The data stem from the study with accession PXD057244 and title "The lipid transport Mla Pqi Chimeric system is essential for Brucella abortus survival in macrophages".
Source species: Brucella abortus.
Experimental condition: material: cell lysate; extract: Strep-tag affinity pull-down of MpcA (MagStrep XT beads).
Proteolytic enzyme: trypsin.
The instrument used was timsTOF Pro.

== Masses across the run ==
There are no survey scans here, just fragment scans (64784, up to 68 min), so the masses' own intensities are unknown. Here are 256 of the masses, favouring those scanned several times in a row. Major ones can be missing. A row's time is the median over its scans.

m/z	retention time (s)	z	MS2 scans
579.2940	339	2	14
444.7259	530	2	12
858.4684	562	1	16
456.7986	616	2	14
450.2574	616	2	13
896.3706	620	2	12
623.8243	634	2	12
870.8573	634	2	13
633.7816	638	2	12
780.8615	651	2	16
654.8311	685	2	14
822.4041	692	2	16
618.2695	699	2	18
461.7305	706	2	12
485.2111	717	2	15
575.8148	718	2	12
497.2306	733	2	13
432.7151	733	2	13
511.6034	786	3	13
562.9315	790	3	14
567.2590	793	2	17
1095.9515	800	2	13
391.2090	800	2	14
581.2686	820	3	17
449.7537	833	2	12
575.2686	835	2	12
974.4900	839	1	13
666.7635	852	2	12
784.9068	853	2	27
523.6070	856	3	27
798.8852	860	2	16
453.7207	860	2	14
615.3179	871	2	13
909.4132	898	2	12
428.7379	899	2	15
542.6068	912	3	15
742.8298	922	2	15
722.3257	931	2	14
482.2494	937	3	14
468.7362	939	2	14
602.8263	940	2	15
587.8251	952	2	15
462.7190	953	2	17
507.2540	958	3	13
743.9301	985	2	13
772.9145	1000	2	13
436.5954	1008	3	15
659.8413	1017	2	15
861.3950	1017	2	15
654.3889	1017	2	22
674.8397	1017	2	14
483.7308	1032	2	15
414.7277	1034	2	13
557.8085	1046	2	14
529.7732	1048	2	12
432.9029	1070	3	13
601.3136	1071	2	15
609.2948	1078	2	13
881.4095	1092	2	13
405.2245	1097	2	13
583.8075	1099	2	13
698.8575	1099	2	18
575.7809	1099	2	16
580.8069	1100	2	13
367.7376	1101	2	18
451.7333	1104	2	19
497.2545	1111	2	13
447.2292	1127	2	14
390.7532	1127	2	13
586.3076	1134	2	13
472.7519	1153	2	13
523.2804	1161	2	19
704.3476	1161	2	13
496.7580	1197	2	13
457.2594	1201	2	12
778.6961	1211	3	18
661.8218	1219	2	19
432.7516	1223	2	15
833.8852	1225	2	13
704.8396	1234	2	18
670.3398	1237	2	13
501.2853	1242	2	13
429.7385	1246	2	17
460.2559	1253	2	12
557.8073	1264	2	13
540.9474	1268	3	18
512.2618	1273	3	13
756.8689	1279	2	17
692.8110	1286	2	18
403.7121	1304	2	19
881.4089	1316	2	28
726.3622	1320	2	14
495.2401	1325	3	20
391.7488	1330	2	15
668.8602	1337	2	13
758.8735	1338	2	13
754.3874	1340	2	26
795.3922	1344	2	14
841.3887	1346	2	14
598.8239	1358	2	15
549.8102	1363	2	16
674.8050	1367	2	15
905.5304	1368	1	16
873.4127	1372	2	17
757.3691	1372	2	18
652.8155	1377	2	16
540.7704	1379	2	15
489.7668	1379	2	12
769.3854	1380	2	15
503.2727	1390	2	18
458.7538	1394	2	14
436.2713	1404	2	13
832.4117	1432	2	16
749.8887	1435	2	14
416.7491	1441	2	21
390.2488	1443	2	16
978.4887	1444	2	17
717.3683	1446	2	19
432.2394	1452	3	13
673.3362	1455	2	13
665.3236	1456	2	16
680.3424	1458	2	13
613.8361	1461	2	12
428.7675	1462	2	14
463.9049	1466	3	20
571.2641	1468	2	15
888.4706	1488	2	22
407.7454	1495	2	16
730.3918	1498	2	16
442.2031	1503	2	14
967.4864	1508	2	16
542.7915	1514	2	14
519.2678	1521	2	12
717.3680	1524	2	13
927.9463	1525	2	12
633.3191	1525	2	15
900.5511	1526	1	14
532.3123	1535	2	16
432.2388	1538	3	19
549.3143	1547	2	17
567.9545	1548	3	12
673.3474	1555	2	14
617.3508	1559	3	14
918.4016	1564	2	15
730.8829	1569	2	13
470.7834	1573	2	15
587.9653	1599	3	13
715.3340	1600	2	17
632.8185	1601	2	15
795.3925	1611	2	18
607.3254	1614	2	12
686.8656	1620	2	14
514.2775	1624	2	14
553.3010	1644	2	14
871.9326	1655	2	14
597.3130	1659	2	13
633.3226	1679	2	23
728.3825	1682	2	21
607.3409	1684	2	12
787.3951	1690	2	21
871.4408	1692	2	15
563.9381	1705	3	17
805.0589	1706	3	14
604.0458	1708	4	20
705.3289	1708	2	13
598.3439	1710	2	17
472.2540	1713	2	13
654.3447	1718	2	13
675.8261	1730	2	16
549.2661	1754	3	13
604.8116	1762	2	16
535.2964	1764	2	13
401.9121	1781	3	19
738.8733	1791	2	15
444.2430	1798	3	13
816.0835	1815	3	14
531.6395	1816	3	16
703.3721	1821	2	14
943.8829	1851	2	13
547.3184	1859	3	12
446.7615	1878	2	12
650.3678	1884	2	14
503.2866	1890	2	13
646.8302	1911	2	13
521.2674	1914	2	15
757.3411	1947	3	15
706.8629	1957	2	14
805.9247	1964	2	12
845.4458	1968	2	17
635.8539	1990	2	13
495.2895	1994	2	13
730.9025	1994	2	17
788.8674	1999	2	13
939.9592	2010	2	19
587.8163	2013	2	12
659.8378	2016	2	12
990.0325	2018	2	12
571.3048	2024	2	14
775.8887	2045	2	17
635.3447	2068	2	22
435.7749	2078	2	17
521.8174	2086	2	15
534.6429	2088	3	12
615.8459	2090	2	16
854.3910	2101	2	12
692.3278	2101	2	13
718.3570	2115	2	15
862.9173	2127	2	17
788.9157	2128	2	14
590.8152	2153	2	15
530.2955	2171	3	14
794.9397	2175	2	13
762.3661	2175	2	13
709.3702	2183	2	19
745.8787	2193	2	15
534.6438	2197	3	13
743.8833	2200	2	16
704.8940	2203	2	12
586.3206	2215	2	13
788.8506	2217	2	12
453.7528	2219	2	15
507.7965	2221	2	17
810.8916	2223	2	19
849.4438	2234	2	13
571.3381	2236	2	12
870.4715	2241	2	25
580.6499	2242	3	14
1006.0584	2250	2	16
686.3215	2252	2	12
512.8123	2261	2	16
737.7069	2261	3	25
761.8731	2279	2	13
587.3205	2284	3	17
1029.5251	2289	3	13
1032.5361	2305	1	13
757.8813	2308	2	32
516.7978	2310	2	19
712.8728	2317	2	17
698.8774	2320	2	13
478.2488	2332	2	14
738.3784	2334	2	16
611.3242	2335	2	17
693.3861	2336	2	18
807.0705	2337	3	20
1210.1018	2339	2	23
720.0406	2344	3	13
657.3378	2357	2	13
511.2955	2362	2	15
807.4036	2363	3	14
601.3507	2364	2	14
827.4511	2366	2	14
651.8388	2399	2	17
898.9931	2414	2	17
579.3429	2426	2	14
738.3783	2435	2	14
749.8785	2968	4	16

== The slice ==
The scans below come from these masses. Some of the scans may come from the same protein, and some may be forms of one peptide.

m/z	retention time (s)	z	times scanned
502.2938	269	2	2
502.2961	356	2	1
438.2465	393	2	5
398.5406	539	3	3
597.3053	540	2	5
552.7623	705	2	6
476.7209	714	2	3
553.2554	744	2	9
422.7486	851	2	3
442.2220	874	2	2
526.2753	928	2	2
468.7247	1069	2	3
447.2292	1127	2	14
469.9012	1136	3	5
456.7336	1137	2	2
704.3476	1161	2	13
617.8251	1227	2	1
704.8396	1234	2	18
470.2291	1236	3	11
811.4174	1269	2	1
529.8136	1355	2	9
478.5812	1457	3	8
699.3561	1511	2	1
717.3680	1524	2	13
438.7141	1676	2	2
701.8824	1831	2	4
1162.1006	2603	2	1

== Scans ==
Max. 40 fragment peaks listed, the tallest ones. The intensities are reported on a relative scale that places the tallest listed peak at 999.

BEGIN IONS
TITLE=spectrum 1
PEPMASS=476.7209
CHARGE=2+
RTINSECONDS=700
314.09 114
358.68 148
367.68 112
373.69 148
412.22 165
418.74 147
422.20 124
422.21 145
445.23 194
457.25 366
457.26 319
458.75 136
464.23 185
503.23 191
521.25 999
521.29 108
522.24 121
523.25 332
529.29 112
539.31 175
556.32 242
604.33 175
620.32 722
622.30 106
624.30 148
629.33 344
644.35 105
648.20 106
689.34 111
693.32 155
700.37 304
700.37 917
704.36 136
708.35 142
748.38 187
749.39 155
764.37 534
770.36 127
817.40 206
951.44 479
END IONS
ID: GMGSVGAM[+15.9949]AR
ID confidence: 0.90
Source protein: Inosine-5'-monophosphate dehydrogenase (guaB, Q577G1)
Peak labels: 373.69 is y8-18^2; 464.23 is y4; 521.25 is y5; 556.32 is y6-64; 620.32 is y6; 689.34 is y7-18; 700.37 is y8-64; 764.37 is y8

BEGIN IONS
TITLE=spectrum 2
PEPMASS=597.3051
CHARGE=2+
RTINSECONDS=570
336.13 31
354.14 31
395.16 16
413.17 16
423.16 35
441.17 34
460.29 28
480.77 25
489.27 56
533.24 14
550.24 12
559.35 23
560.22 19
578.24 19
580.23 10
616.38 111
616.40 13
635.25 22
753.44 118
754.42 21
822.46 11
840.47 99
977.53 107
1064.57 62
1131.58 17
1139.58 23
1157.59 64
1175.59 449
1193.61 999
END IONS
ID: ESHSHGVAITR
ID confidence: 0.99
Source protein: Inosine-5'-monophosphate dehydrogenase (guaB, Q577G1)
Peak labels: 336.13 is b3-18; 354.14 is b3; 423.16 is b4-18; 441.17 is b4; 460.29 is y4; 489.27 is y9^2; 550.24 is a5; 559.35 is y5; 560.22 is b5-18; 578.24 is b5; 616.38 is y6; 635.25 is b6; 753.44 is y7; 822.46 is y8-18; 840.47 is y8; 977.53 is y9; 1064.57 is y10; 1193.61 is precursor

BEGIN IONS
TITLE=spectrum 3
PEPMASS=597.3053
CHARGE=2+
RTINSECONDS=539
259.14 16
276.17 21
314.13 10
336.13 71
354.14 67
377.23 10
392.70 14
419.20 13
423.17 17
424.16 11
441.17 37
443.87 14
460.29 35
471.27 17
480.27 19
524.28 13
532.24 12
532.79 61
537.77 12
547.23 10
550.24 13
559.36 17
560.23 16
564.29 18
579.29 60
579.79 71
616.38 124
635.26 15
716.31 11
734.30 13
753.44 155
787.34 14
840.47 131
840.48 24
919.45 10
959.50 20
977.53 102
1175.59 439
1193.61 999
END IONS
Same precursor as scan 2. Shared peaks include that scan's b4, b6, y4, y5, y6, y7, y8 and y9.
ID: ESHSHGVAITR
ID confidence: 0.99
Source protein: Inosine-5'-monophosphate dehydrogenase (guaB, Q577G1)
Peak labels: 259.14 is y2-17; 276.17 is y2; 336.13 is b3-18; 354.14 is b3; 377.23 is y7^2; 423.17 is b4-18; 441.17 is b4; 460.29 is y4; 480.27 is y9-18^2; 524.28 is y10-17^2; 532.79 is y10^2; 559.36 is y5; 560.23 is b5-18; 616.38 is y6; 635.26 is b6; 716.31 is b7-18; 753.44 is y7; 787.34 is b8-18; 840.47 is y8; 977.53 is y9; 1193.61 is precursor

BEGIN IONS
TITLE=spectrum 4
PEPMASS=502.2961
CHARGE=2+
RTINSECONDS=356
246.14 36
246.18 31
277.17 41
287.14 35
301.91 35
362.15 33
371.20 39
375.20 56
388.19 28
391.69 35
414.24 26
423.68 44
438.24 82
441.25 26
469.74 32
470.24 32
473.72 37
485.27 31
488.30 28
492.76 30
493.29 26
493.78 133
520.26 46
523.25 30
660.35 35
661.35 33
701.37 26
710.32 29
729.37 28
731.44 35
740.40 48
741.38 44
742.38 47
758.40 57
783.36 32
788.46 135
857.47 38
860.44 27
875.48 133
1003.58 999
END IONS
ID: KSKDGLEVK
ID confidence: 0.99
Source protein: 25 kDa outer-membrane immunogenic protein (omp25, Q44664)
Peak labels: 246.18 is y2; 371.20 is b7-17^2; 438.24 is y8^2; 441.25 is b4-18; 488.30 is y4; 493.29 is precursor-18^2; 493.78 is precursor-17^2; 660.35 is y6; 740.40 is b7-18; 741.38 is b7-17; 758.40 is b7; 788.46 is y7; 857.47 is b8; 875.48 is y8; 1003.58 is precursor

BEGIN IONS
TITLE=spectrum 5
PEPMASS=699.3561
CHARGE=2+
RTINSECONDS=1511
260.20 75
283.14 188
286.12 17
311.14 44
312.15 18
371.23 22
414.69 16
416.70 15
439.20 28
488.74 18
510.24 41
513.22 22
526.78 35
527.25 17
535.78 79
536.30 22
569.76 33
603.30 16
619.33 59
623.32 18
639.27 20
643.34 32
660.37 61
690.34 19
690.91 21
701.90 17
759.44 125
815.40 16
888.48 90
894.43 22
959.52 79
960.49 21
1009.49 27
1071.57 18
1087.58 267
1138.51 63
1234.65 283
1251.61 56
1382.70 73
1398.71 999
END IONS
ID: YFQAEVRDELK
ID confidence: 0.99
Source protein: Inosine-5'-monophosphate dehydrogenase (guaB, Q577G1)
Peak labels: 260.20 is y2; 283.14 is a2; 311.14 is b2; 371.23 is y3-18; 439.20 is b3; 510.24 is b4; 535.78 is y9-17^2; 569.76 is b9^2; 639.27 is b5; 643.34 is y5-17; 660.37 is y5; 690.34 is precursor-18^2; 759.44 is y6; 888.48 is y7; 894.43 is b7; 959.52 is y8; 1009.49 is b8; 1087.58 is y9; 1138.51 is b9; 1234.65 is y10; 1251.61 is b10

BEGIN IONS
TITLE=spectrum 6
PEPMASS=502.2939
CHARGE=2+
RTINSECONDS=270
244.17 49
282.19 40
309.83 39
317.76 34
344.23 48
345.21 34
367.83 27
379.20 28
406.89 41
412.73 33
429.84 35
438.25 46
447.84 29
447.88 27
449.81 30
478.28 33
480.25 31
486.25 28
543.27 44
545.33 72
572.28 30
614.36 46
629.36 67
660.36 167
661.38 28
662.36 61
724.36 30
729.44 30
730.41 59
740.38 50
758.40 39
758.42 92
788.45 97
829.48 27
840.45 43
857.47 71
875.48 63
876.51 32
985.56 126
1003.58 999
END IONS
Same precursor as scan 4. The peaks in common include that scan's b7, b8, y6, y7, y8 and y8^2.
ID: KSKDGLEVK
ID confidence: 0.99
Source protein: 25 kDa outer-membrane immunogenic protein (omp25, Q44664)
Peak labels: 344.23 is b3; 438.25 is y8^2; 545.33 is y5; 629.36 is b6; 660.36 is y6; 730.41 is a7; 758.40 is b7; 788.45 is y7; 829.48 is a8; 840.45 is b8-17; 857.47 is b8; 875.48 is y8; 1003.58 is precursor

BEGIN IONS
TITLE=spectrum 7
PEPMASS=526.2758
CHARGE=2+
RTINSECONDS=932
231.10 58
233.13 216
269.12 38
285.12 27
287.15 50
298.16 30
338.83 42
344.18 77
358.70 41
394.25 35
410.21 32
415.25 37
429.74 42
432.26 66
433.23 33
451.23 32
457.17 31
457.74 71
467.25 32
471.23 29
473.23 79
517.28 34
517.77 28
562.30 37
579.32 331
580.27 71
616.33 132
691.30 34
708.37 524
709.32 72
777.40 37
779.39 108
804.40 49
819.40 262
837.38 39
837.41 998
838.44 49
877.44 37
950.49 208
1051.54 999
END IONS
ID: TLEEFREK
ID confidence: 0.99
Source protein: Inosine-5'-monophosphate dehydrogenase (guaB, Q577G1)
Peak labels: 344.18 is b3; 432.26 is y3; 473.23 is b4; 562.30 is y4-17; 579.32 is y4; 708.37 is y5; 819.40 is y6-18; 837.41 is y6; 950.49 is y7; 1051.54 is precursor

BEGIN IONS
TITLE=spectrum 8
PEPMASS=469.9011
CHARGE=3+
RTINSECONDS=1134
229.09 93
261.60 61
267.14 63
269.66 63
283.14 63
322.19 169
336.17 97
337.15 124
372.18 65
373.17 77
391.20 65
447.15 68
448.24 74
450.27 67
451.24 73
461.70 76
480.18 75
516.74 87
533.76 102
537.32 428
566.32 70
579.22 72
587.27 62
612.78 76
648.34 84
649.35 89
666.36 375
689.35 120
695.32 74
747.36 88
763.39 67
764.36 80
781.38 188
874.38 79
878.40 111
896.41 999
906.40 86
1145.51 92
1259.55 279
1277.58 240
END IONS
ID: LNNGLDDESKFR
ID confidence: 0.99
Source protein: 25 kDa outer-membrane immunogenic protein (omp25, Q44664)
Peak labels: 229.09 is int. NN; 322.19 is y2; 391.20 is y6^2; 450.27 is y3; 533.76 is y9^2; 537.32 is y4; 648.34 is y5-18; 666.36 is y5; 763.39 is y6-18; 764.36 is y6-17; 781.38 is y6; 878.40 is y7-18; 896.41 is y7; 1277.58 is y11-17

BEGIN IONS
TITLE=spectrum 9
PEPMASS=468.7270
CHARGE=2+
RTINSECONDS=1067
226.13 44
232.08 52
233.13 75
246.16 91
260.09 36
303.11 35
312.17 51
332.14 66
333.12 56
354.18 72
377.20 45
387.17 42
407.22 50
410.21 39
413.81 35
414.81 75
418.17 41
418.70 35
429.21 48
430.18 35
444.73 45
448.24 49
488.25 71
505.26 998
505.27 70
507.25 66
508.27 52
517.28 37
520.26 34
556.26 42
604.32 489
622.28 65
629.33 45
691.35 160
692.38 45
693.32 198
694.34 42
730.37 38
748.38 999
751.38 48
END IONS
Relative to scan 1, the neutral mass is about 15.99 Da lighter. Moved by the same mass: that scan's y4 to 448.24, y5 to 505.26, y6 to 604.32, y8 to 748.38.
ID: GMGSVGAMAR
ID confidence: 0.90
Source protein: Inosine-5'-monophosphate dehydrogenase (guaB, Q577G1)
Peak labels: 246.16 is y2; 333.12 is b4; 377.20 is y3; 448.24 is y4; 505.26 is y5; 604.32 is y6; 691.35 is y7; 730.37 is y8-18; 748.38 is y8

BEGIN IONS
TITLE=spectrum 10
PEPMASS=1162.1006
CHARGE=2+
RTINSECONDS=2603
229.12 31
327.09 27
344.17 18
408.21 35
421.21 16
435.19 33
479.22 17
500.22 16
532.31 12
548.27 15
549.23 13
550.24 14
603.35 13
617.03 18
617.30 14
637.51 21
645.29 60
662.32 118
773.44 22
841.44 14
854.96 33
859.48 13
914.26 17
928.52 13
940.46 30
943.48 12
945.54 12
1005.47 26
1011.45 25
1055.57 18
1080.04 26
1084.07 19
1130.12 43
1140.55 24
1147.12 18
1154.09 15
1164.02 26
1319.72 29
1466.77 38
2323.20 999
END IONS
ID: VGYDLNPVM[+15.9949]PYLTAGIAGSQIK
ID confidence: 0.90
Source protein: 25 kDa outer-membrane immunogenic protein (omp25, Q44664)
Peak labels: 435.19 is b4; 532.31 is y5; 548.27 is b5; 603.35 is y6; 645.29 is b6-17; 662.32 is b6; 773.44 is y8; 928.52 is y10-17; 945.54 is y10; 1005.47 is b9; 1084.07 is y20^2; 2323.20 is precursor

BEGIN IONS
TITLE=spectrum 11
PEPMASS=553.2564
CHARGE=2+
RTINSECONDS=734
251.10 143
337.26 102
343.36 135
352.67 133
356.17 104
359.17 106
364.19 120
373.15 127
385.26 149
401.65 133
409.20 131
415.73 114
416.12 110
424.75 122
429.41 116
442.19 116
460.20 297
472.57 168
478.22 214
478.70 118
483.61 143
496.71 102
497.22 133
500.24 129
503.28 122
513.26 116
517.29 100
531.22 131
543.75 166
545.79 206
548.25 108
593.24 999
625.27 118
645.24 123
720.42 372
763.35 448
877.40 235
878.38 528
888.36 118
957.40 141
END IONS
ID: LNN[+0.9840]GLDDESK
ID confidence: 0.95
Source protein: 25 kDa outer-membrane immunogenic protein (omp25, Q44664)
Peak labels: 460.20 is y4-18; 478.22 is y4; 496.71 is y9^2; 593.24 is y5; 763.35 is y7; 878.38 is y8

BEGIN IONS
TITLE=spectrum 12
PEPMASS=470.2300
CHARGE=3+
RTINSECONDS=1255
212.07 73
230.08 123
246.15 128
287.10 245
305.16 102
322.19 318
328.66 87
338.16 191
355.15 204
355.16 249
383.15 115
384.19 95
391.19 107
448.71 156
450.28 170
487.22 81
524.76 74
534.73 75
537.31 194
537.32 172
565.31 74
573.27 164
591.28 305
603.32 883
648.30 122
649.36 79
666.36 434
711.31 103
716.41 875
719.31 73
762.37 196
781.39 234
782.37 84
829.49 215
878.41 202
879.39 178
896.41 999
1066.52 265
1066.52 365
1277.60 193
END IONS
Against scan 8, this peptide measures about 0.99 Da heavier. The peaks in common include that scan's y2, y3, y4, y5, y6, y6^2 and y7.
ID: LNN[+0.9840]GLDDESKFR
ID confidence: 0.95
Source protein: 25 kDa outer-membrane immunogenic protein (omp25, Q44664)
Peak labels: 230.08 is int. NN[+0.9840]; 305.16 is y2-17; 322.19 is y2; 383.15 is b4-17; 391.19 is y6^2; 448.71 is y7^2; 450.28 is y3; 524.76 is y9-18^2; 537.31 is y4; 591.28 is y10^2; 648.30 is y11^2; 666.36 is y5; 781.39 is y6; 878.41 is y7-18; 879.39 is y7-17; 896.41 is y7; 1066.52 is y9; 1277.60 is y11-18

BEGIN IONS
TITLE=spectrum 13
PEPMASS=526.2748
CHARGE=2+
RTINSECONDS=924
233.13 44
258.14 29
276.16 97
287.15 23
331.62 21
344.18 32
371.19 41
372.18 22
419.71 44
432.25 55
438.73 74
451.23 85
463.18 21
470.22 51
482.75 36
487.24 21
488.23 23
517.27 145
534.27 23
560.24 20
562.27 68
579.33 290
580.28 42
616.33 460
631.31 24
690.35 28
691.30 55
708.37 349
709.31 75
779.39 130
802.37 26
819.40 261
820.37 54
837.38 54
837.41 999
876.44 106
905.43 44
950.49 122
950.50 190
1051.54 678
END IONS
The same precursor as scan 7 and at about the same time. The peaks in common include scan 7's b3, y3, y4, y5, y6 and y7.
ID: TLEEFREK
ID confidence: 0.99
Source protein: Inosine-5'-monophosphate dehydrogenase (guaB, Q577G1)
Peak labels: 258.14 is y2-18; 276.16 is y2; 344.18 is b3; 372.18 is int. LEE; 432.25 is y3; 517.27 is precursor-18^2; 562.27 is int. EEFR; 579.33 is y4; 690.35 is y5-18; 708.37 is y5; 819.40 is y6-18; 820.37 is y6-17; 837.41 is y6; 905.43 is b7; 950.50 is y7; 1051.54 is precursor

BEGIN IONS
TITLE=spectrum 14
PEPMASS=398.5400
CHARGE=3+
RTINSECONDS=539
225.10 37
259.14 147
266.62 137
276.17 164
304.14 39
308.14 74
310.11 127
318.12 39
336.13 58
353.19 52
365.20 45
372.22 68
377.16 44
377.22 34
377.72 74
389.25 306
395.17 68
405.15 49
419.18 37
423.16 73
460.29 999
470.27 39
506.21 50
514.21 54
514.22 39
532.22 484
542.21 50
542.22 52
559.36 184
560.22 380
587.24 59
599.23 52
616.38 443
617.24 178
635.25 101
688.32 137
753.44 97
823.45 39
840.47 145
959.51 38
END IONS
The same neutral mass as scan 3, at another charge and at about the same time. Recurring here: that scan's b6, y2, y4, y5, y6, y7, y7^2 and y8.
ID: ESHSHGVAITR
ID confidence: 0.99
Source protein: Inosine-5'-monophosphate dehydrogenase (guaB, Q577G1)
Peak labels: 225.10 is int. SH; 259.14 is y2-17; 276.17 is y2; 336.13 is b3-18; 365.20 is int. HGVA; 372.22 is y3-17; 377.22 is y7^2; 389.25 is y3; 423.16 is b4-18; 460.29 is y4; 559.36 is y5; 560.22 is b5-18; 616.38 is y6; 617.24 is b6-18; 635.25 is b6; 753.44 is y7; 823.45 is y8-17; 840.47 is y8; 959.51 is y9-18

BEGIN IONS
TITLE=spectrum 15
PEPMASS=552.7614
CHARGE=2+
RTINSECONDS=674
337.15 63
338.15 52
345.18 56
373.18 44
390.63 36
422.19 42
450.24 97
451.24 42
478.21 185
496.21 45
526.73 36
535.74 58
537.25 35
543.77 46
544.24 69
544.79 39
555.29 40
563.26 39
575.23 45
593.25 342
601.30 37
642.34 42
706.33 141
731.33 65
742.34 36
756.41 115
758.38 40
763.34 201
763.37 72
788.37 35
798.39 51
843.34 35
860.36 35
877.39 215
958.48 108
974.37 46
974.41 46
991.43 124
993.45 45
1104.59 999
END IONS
Against scan 11, the neutral mass is about 0.99 Da lighter. Shared peaks include scan 11's y4, y5 and y7. Shifted by that mass, divided by the ion's charge: that scan's y8 to 877.39, y9^2 to 496.21.
ID: LNNGLDDESK
ID confidence: 0.99
Source protein: 25 kDa outer-membrane immunogenic protein (omp25, Q44664)
Peak labels: 345.18 is y3-18; 478.21 is y4; 496.21 is y9^2; 543.77 is precursor-18^2; 544.24 is precursor-17^2; 575.23 is y5-18; 593.25 is y5; 706.33 is y6; 742.34 is b7; 763.34 is y7; 860.36 is y8-17; 877.39 is y8; 974.41 is y9-17; 991.43 is y9

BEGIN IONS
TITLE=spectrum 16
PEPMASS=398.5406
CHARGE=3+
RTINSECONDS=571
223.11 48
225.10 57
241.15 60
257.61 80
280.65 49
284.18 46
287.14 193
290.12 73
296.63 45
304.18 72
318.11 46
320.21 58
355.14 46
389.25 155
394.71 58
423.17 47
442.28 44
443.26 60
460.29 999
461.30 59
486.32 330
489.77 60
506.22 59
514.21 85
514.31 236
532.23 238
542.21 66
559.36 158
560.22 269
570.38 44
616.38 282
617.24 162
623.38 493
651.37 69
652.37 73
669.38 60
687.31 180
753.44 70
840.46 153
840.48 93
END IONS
The same precursor as scan 14. Recurring here: that scan's y3, y4, y5, y6, y7 and y8.
ID: ESHSHGVAITR
ID confidence: 0.99
Source protein: Inosine-5'-monophosphate dehydrogenase (guaB, Q577G1)
Peak labels: 225.10 is int. SH; 389.25 is y3; 443.26 is y4-17; 460.29 is y4; 559.36 is y5; 560.22 is b5-18; 616.38 is y6; 617.24 is b6-18; 753.44 is y7; 840.46 is y8

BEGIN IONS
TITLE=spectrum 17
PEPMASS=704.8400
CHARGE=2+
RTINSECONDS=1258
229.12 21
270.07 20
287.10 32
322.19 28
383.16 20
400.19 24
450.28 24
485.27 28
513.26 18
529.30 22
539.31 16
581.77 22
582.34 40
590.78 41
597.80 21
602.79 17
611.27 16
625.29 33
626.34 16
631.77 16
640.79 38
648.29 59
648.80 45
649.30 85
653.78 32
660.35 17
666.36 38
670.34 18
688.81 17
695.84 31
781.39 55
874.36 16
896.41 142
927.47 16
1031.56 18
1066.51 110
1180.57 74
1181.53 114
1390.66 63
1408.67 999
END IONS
Same neutral mass as scan 12, at another charge and at about the same time. A modification may sit on another residue here, which would move the fragments between the two sites. Shared peaks include scan 12's y2, y3, y5, y6, y7, y9 and y11^2.
ID: LN[+0.9840]NGLDDESKFR
ID confidence: 0.98
Source protein: 25 kDa outer-membrane immunogenic protein (omp25, Q44664)
Peak labels: 229.12 is b2; 287.10 is int. N[+0.9840]NG; 322.19 is y2; 383.16 is b4-17; 400.19 is b4; 450.28 is y3; 513.26 is b5; 581.77 is y10-18^2; 590.78 is y10^2; 611.27 is b6-17; 648.29 is y11^2; 666.36 is y5; 695.84 is precursor-18^2; 781.39 is y6; 896.41 is y7; 1066.51 is y9; 1180.57 is y10; 1408.67 is precursor

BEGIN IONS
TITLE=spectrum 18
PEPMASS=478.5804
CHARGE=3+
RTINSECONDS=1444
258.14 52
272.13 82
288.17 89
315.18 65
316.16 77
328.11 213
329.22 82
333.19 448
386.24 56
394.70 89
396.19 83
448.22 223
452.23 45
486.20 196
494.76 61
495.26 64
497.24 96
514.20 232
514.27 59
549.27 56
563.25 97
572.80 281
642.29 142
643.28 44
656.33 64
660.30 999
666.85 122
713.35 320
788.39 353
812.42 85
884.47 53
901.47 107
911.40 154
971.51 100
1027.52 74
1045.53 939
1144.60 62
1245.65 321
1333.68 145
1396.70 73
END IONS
ID: TSTVGSIKPDDWK
ID confidence: 0.99
Source protein: 25 kDa outer-membrane immunogenic protein (omp25, Q44664)
Peak labels: 258.14 is int. TVG; 272.13 is b3-18; 316.16 is y2-17; 328.11 is int. PDD; 329.22 is int. SIK; 333.19 is y2; 386.24 is int. GSIK; 394.70 is y6^2; 448.22 is y3; 494.76 is y8^2; 495.26 is y8^2 13C; 514.20 is int. PDDW; 514.27 is y9-18^2; 563.25 is y4; 572.80 is y10^2; 642.29 is y5-18; 643.28 is y5-17; 660.30 is y5; 666.85 is y12^2; 788.39 is y6; 901.47 is y7; 1027.52 is y9-18; 1045.53 is y9; 1144.60 is y10; 1245.65 is y11

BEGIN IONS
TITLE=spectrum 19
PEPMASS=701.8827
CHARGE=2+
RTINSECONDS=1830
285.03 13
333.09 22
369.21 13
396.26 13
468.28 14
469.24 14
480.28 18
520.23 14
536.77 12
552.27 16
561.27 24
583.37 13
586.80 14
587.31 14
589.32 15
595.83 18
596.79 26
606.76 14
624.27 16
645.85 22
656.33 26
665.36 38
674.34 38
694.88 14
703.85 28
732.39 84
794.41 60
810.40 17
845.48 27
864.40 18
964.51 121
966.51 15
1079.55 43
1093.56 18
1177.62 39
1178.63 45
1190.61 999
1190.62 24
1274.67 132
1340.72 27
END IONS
ID: LVPEGIEGQVAYK
ID confidence: 0.99
Source protein: Inosine-5'-monophosphate dehydrogenase (guaB, Q577G1)
Peak labels: 480.28 is y4; 665.36 is y6; 794.41 is y7; 964.51 is y9; 1093.56 is y10; 1190.61 is y11

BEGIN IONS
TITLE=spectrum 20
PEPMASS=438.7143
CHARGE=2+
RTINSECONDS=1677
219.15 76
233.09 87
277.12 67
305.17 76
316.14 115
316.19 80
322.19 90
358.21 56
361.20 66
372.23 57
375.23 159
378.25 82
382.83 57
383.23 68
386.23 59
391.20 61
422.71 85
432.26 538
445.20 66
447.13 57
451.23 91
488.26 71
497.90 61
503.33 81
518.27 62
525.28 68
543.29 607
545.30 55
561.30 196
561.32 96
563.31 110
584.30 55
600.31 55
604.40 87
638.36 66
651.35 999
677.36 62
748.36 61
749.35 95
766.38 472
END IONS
ID: [-17.0265]-QGFEGSLR
ID confidence: 0.90
Source protein: 25 kDa outer-membrane immunogenic protein (omp25, Q44664)
Peak labels: 358.21 is y3-17; 375.23 is y3; 432.26 is y4; 543.29 is y5-18; 561.30 is y5; 748.36 is y7-17

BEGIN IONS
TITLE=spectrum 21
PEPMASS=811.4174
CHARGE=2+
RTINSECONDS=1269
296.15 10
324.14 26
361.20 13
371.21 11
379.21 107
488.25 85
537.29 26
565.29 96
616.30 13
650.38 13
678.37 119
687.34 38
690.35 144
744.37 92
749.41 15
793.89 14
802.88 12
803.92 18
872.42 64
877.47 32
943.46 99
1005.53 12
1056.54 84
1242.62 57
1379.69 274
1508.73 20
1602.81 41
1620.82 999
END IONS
ID: no peptide assigned
A peptide near this m/z would explain some peaks: IQHWIAQGAQPTDR, 2+, precursor 810.91. Ions: 379.21 is b3; 565.29 is b4; 616.30 is y5; 678.37 is b5; 687.34 is y6; 744.37 is y7; 749.41 is b6; 872.42 is y8; 877.47 is b7; 943.46 is y9; 1005.53 is b9; 1056.54 is y10; 1242.62 is y11; 1379.69 is y12

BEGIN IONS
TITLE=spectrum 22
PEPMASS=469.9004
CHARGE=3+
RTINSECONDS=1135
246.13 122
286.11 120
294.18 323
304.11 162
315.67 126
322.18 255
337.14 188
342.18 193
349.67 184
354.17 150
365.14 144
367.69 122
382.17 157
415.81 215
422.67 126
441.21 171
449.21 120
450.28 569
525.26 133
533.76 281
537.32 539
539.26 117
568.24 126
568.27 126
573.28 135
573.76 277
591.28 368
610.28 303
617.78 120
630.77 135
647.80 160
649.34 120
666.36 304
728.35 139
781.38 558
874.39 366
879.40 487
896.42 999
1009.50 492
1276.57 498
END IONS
The same precursor as scan 8 and at about the same time. Recurring here: scan 8's y2, y3, y4, y5, y6, y7 and y9^2.
ID: LNNGLDDESKFR
ID confidence: 0.99
Source protein: 25 kDa outer-membrane immunogenic protein (omp25, Q44664)
Peak labels: 286.11 is int. NNG; 322.18 is y2; 342.18 is b3; 382.17 is b4-17; 450.28 is y3; 525.26 is y9-17^2; 533.76 is y9^2; 537.32 is y4; 610.28 is b6-17; 647.80 is y11^2; 649.34 is y5-17; 666.36 is y5; 781.38 is y6; 879.40 is y7-17; 896.42 is y7; 1009.50 is y8; 1276.57 is y11-18

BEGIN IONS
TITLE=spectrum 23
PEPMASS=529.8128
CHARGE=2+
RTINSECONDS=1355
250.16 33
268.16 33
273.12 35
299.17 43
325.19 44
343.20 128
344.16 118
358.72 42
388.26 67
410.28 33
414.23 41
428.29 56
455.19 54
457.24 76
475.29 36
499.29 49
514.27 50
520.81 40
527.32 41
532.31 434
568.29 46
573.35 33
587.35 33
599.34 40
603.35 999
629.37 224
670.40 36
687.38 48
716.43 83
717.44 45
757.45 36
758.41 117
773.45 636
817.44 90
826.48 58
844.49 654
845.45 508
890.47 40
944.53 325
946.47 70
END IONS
Relative to scan 10, the neutral mass is about 1264.58 Da lighter. The peaks in common include scan 10's y5, y6 and y8.
ID: LTAGIAGSQIK
ID confidence: 0.99
Source protein: 25 kDa outer-membrane immunogenic protein (omp25, Q44664)
Peak labels: 273.12 is int. GSQ; 299.17 is int. GIAG; 325.19 is b4-18; 343.20 is b4; 344.16 is int. AGSQ; 358.72 is y7^2; 388.26 is y3; 414.23 is y9-17^2; 475.29 is y4; 520.81 is precursor-18^2; 527.32 is b6; 532.31 is y5; 603.35 is y6; 716.43 is y7; 773.45 is y8; 826.48 is y9-18; 844.49 is y9

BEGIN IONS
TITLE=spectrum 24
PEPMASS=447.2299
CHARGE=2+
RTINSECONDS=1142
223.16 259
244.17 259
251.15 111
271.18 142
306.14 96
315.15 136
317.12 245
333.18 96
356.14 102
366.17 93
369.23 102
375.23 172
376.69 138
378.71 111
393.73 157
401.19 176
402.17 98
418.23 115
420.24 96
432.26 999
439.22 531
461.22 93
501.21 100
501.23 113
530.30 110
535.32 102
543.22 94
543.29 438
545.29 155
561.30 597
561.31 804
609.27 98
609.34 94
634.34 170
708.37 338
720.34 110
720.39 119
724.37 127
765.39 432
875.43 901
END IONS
Compared with scan 20, the neutral mass is about 17.03 Da heavier. Recurring here: scan 20's y3, y4 and y5.
ID: QGFEGSLR
ID confidence: 0.99
Source protein: 25 kDa outer-membrane immunogenic protein (omp25, Q44664)
Peak labels: 271.18 is y2-17; 315.15 is b3-18; 375.23 is y3; 432.26 is y4; 501.21 is b5-18; 543.29 is y5-18; 561.30 is y5; 708.37 is y6; 765.39 is y7

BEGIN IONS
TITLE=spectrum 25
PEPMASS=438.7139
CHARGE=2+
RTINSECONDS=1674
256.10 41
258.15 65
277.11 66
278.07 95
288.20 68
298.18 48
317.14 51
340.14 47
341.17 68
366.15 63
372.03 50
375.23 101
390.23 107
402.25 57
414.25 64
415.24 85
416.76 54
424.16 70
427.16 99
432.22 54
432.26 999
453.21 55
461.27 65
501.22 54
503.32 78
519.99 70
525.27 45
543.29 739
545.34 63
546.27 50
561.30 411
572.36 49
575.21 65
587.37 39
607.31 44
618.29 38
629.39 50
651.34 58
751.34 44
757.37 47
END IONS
Same precursor as scan 20 and at about the same time. Shared peaks include that scan's y3, y4 and y5.
ID: [-17.0265]-QGFEGSLR
ID confidence: 0.98
Source protein: 25 kDa outer-membrane immunogenic protein (omp25, Q44664)
Peak labels: 258.15 is int. GSL; 288.20 is y2; 375.23 is y3; 414.25 is y4-18; 427.16 is b4-18; 432.26 is y4; 543.29 is y5-18; 561.30 is y5

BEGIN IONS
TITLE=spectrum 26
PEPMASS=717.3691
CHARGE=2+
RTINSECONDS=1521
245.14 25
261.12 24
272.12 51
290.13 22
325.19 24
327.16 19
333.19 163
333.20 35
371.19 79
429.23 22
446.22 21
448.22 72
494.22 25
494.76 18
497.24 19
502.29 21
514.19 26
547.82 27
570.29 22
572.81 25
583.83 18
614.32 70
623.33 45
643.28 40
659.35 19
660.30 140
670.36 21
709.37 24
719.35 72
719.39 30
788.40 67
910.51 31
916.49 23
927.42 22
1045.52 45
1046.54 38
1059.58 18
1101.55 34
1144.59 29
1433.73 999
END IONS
Same neutral mass as scan 18, in a different charge state. Shared peaks include that scan's y2, y3, y5, y6, y8^2, y9, y10 and y10^2.
ID: TSTVGSIKPDDWK
ID confidence: 0.99
Source protein: 25 kDa outer-membrane immunogenic protein (omp25, Q44664)
Peak labels: 272.12 is b3-18; 290.13 is b3; 333.19 is y2; 371.19 is b4-18; 446.22 is b5; 448.22 is y3; 494.76 is y8^2; 572.81 is y10^2; 614.32 is y11-18^2; 623.33 is y11^2; 643.28 is y5-17; 660.30 is y5; 788.40 is y6; 1045.52 is y9; 1101.55 is b11; 1144.59 is y10; 1433.73 is precursor

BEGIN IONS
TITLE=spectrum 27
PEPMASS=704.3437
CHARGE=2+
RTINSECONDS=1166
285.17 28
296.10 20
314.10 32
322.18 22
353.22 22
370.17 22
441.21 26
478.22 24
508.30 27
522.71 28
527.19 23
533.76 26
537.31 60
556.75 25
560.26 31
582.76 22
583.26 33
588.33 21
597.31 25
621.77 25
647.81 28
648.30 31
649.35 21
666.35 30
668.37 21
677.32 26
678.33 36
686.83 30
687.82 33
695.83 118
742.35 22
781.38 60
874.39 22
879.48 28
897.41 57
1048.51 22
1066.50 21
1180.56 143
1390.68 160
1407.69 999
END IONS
Same neutral mass as scan 22, at another charge. Shared peaks include scan 22's y2, y4, y5, y6, y9^2 and y11^2.
ID: LNNGLDDESKFR
ID confidence: 0.99
Source protein: 25 kDa outer-membrane immunogenic protein (omp25, Q44664)
Peak labels: 322.18 is y2; 533.76 is y9^2; 537.31 is y4; 647.81 is y11^2; 666.35 is y5; 695.83 is precursor-17^2; 742.35 is b7; 781.38 is y6; 1048.51 is y9-18; 1066.50 is y9; 1180.56 is y10

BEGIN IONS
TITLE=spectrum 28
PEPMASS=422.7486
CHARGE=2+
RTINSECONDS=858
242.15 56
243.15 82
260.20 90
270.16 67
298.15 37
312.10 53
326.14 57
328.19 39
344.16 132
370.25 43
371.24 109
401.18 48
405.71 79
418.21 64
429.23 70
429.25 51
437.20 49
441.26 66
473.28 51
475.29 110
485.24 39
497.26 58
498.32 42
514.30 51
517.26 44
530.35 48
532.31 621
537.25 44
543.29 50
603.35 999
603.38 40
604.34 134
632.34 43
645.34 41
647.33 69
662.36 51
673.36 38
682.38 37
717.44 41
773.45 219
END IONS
Relative to scan 23, the neutral mass is about 214.13 Da lighter. The peaks in common include that scan's y4, y5, y6 and y8.
ID: AGIAGSQIK
ID confidence: 0.99
Source protein: 25 kDa outer-membrane immunogenic protein (omp25, Q44664)
Peak labels: 242.15 is b3; 370.25 is y3-18; 475.29 is y4; 514.30 is y5-18; 532.31 is y5; 603.35 is y6; 773.45 is y8

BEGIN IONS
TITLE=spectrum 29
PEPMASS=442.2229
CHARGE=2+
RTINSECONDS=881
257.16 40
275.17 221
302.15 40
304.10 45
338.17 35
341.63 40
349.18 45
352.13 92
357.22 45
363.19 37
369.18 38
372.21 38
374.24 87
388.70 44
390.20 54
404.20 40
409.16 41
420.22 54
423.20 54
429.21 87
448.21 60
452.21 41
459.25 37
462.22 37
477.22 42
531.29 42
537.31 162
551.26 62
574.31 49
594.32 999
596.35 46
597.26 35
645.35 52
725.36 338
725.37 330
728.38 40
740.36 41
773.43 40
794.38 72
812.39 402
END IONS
ID: ASMGYVGAK
ID confidence: 0.99
Source protein: Inosine-5'-monophosphate dehydrogenase (guaB, Q577G1)
Peak labels: 257.16 is y3-18; 275.17 is y3; 352.13 is int. MGY; 363.19 is y7^2; 374.24 is y4; 537.31 is y5; 594.32 is y6; 725.37 is y7; 794.38 is y8-18; 812.39 is y8

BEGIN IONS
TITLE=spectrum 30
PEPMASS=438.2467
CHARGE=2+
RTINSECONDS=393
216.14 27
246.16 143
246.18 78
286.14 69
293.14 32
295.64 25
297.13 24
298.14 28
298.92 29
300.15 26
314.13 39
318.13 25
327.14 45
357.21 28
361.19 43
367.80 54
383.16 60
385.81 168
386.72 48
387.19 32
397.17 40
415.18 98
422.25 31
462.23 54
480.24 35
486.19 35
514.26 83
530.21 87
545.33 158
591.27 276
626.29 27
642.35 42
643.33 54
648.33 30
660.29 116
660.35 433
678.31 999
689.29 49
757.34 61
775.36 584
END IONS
Relative to scan 6, this peptide measures about 128.09 Da lighter. Recurring here: scan 6's y5 and y6. Shifted by that mass: that scan's b3 to 216.14 (b2 here).
ID: SKDGLEVK
ID confidence: 0.90
Source protein: 25 kDa outer-membrane immunogenic protein (omp25, Q44664)
Peak labels: 216.14 is b2; 246.18 is y2; 314.13 is b3-17; 357.21 is y3-18; 545.33 is y5; 642.35 is y6-18; 643.33 is y6-17; 660.35 is y6
Another precursor seems to contribute: VPSETDAR, 2+, precursor 437.71. Ions: 246.16 is y2; 462.23 is y4; 591.27 is y5; 678.31 is y6; 775.36 is y7

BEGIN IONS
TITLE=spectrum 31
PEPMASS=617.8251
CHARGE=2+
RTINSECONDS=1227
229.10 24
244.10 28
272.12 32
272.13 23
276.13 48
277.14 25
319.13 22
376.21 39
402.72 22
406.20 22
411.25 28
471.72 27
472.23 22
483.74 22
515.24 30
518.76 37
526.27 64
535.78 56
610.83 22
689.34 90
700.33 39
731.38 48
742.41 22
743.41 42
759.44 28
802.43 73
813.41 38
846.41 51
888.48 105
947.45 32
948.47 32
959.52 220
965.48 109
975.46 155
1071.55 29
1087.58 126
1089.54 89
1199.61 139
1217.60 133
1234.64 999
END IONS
Relative to scan 5, the neutral mass is about 163.06 Da lighter. Shared peaks include scan 5's y6, y7, y8 and y9. Moved by the same mass: that scan's b3 to 276.13 (b2 here), b8 to 846.41 (b7 here), b9 to 975.46 (b8 here).
ID: FQAEVRDELK
ID confidence: 0.99
Source protein: Inosine-5'-monophosphate dehydrogenase (guaB, Q577G1)
Peak labels: 276.13 is b2; 535.78 is y9-17^2; 742.41 is y6-17; 759.44 is y6; 846.41 is b7; 888.48 is y7; 959.52 is y8; 975.46 is b8; 1087.58 is y9; 1234.64 is precursor

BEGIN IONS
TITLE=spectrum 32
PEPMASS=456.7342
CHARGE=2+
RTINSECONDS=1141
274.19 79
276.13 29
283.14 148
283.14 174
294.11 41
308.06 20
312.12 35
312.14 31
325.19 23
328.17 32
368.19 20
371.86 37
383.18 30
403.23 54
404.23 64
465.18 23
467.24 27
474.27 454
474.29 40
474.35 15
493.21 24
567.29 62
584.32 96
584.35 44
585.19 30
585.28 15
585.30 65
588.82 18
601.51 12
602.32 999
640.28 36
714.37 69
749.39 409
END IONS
Relative to scan 5, the neutral mass is about 485.24 Da lighter. Moved by the same mass: scan 5's y7 to 403.23 (y3 here), y8 to 474.27 (y4 here), y9 to 602.32 (y5 here), y10 to 749.39 (y6 here).
ID: YFQAEVR
ID confidence: 0.99
Source protein: Inosine-5'-monophosphate dehydrogenase (guaB, Q577G1)
Peak labels: 274.19 is y2; 283.14 is a2; 403.23 is y3; 474.27 is y4; 493.21 is b4-17; 584.32 is y5-18; 585.30 is y5-17; 602.32 is y5; 749.39 is y6

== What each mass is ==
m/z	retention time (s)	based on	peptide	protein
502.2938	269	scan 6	KSKDGLEVK	omp25
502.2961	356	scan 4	KSKDGLEVK	omp25
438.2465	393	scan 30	SKDGLEVK	omp25
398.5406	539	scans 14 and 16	ESHSHGVAITR	guaB
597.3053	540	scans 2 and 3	ESHSHGVAITR	guaB
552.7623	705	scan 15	LNNGLDDESK	omp25
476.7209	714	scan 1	GMGSVGAM[+15.9949]AR	guaB
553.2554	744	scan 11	LNN[+0.9840]GLDDESK	omp25
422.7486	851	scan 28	AGIAGSQIK	omp25
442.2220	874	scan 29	ASMGYVGAK	guaB
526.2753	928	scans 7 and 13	TLEEFREK	guaB
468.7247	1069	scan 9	GMGSVGAMAR	guaB
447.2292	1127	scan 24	QGFEGSLR	omp25
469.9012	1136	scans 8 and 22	LNNGLDDESKFR	omp25
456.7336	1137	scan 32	YFQAEVR	guaB
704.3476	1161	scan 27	LNNGLDDESKFR	omp25
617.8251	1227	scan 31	FQAEVRDELK	guaB
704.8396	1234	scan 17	LN[+0.9840]NGLDDESKFR	omp25
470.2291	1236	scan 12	LNN[+0.9840]GLDDESKFR	omp25
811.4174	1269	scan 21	no label	-
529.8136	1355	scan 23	LTAGIAGSQIK	omp25
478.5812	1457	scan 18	TSTVGSIKPDDWK	omp25
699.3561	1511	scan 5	YFQAEVRDELK	guaB
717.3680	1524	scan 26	TSTVGSIKPDDWK	omp25
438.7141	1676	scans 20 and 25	[-17.0265]-QGFEGSLR	omp25
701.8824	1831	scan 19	LVPEGIEGQVAYK	guaB
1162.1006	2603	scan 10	VGYDLNPVM[+15.9949]PYLTAGIAGSQIK	omp25

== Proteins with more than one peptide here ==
- Scans 1, 2, 3, 5, 7, 9, 13, 14, 16, 19, 29, 31 and 32: 8 peptides of Inosine-5'-monophosphate dehydrogenase (guaB, Q577G1). These scans cover residues 395-404, 410-433, 449-465 and 478-488 of its 497 residues.
- Scans 4, 6, 8, 10, 11, 12, 15, 17, 18, 20, 22, 23, 24, 25, 26, 27, 28 and 30: 9 peptides of 25 kDa outer-membrane immunogenic protein (omp25, Q44664). These scans cover residues 63-75, 104-120 and 123-156 of its 213 residues.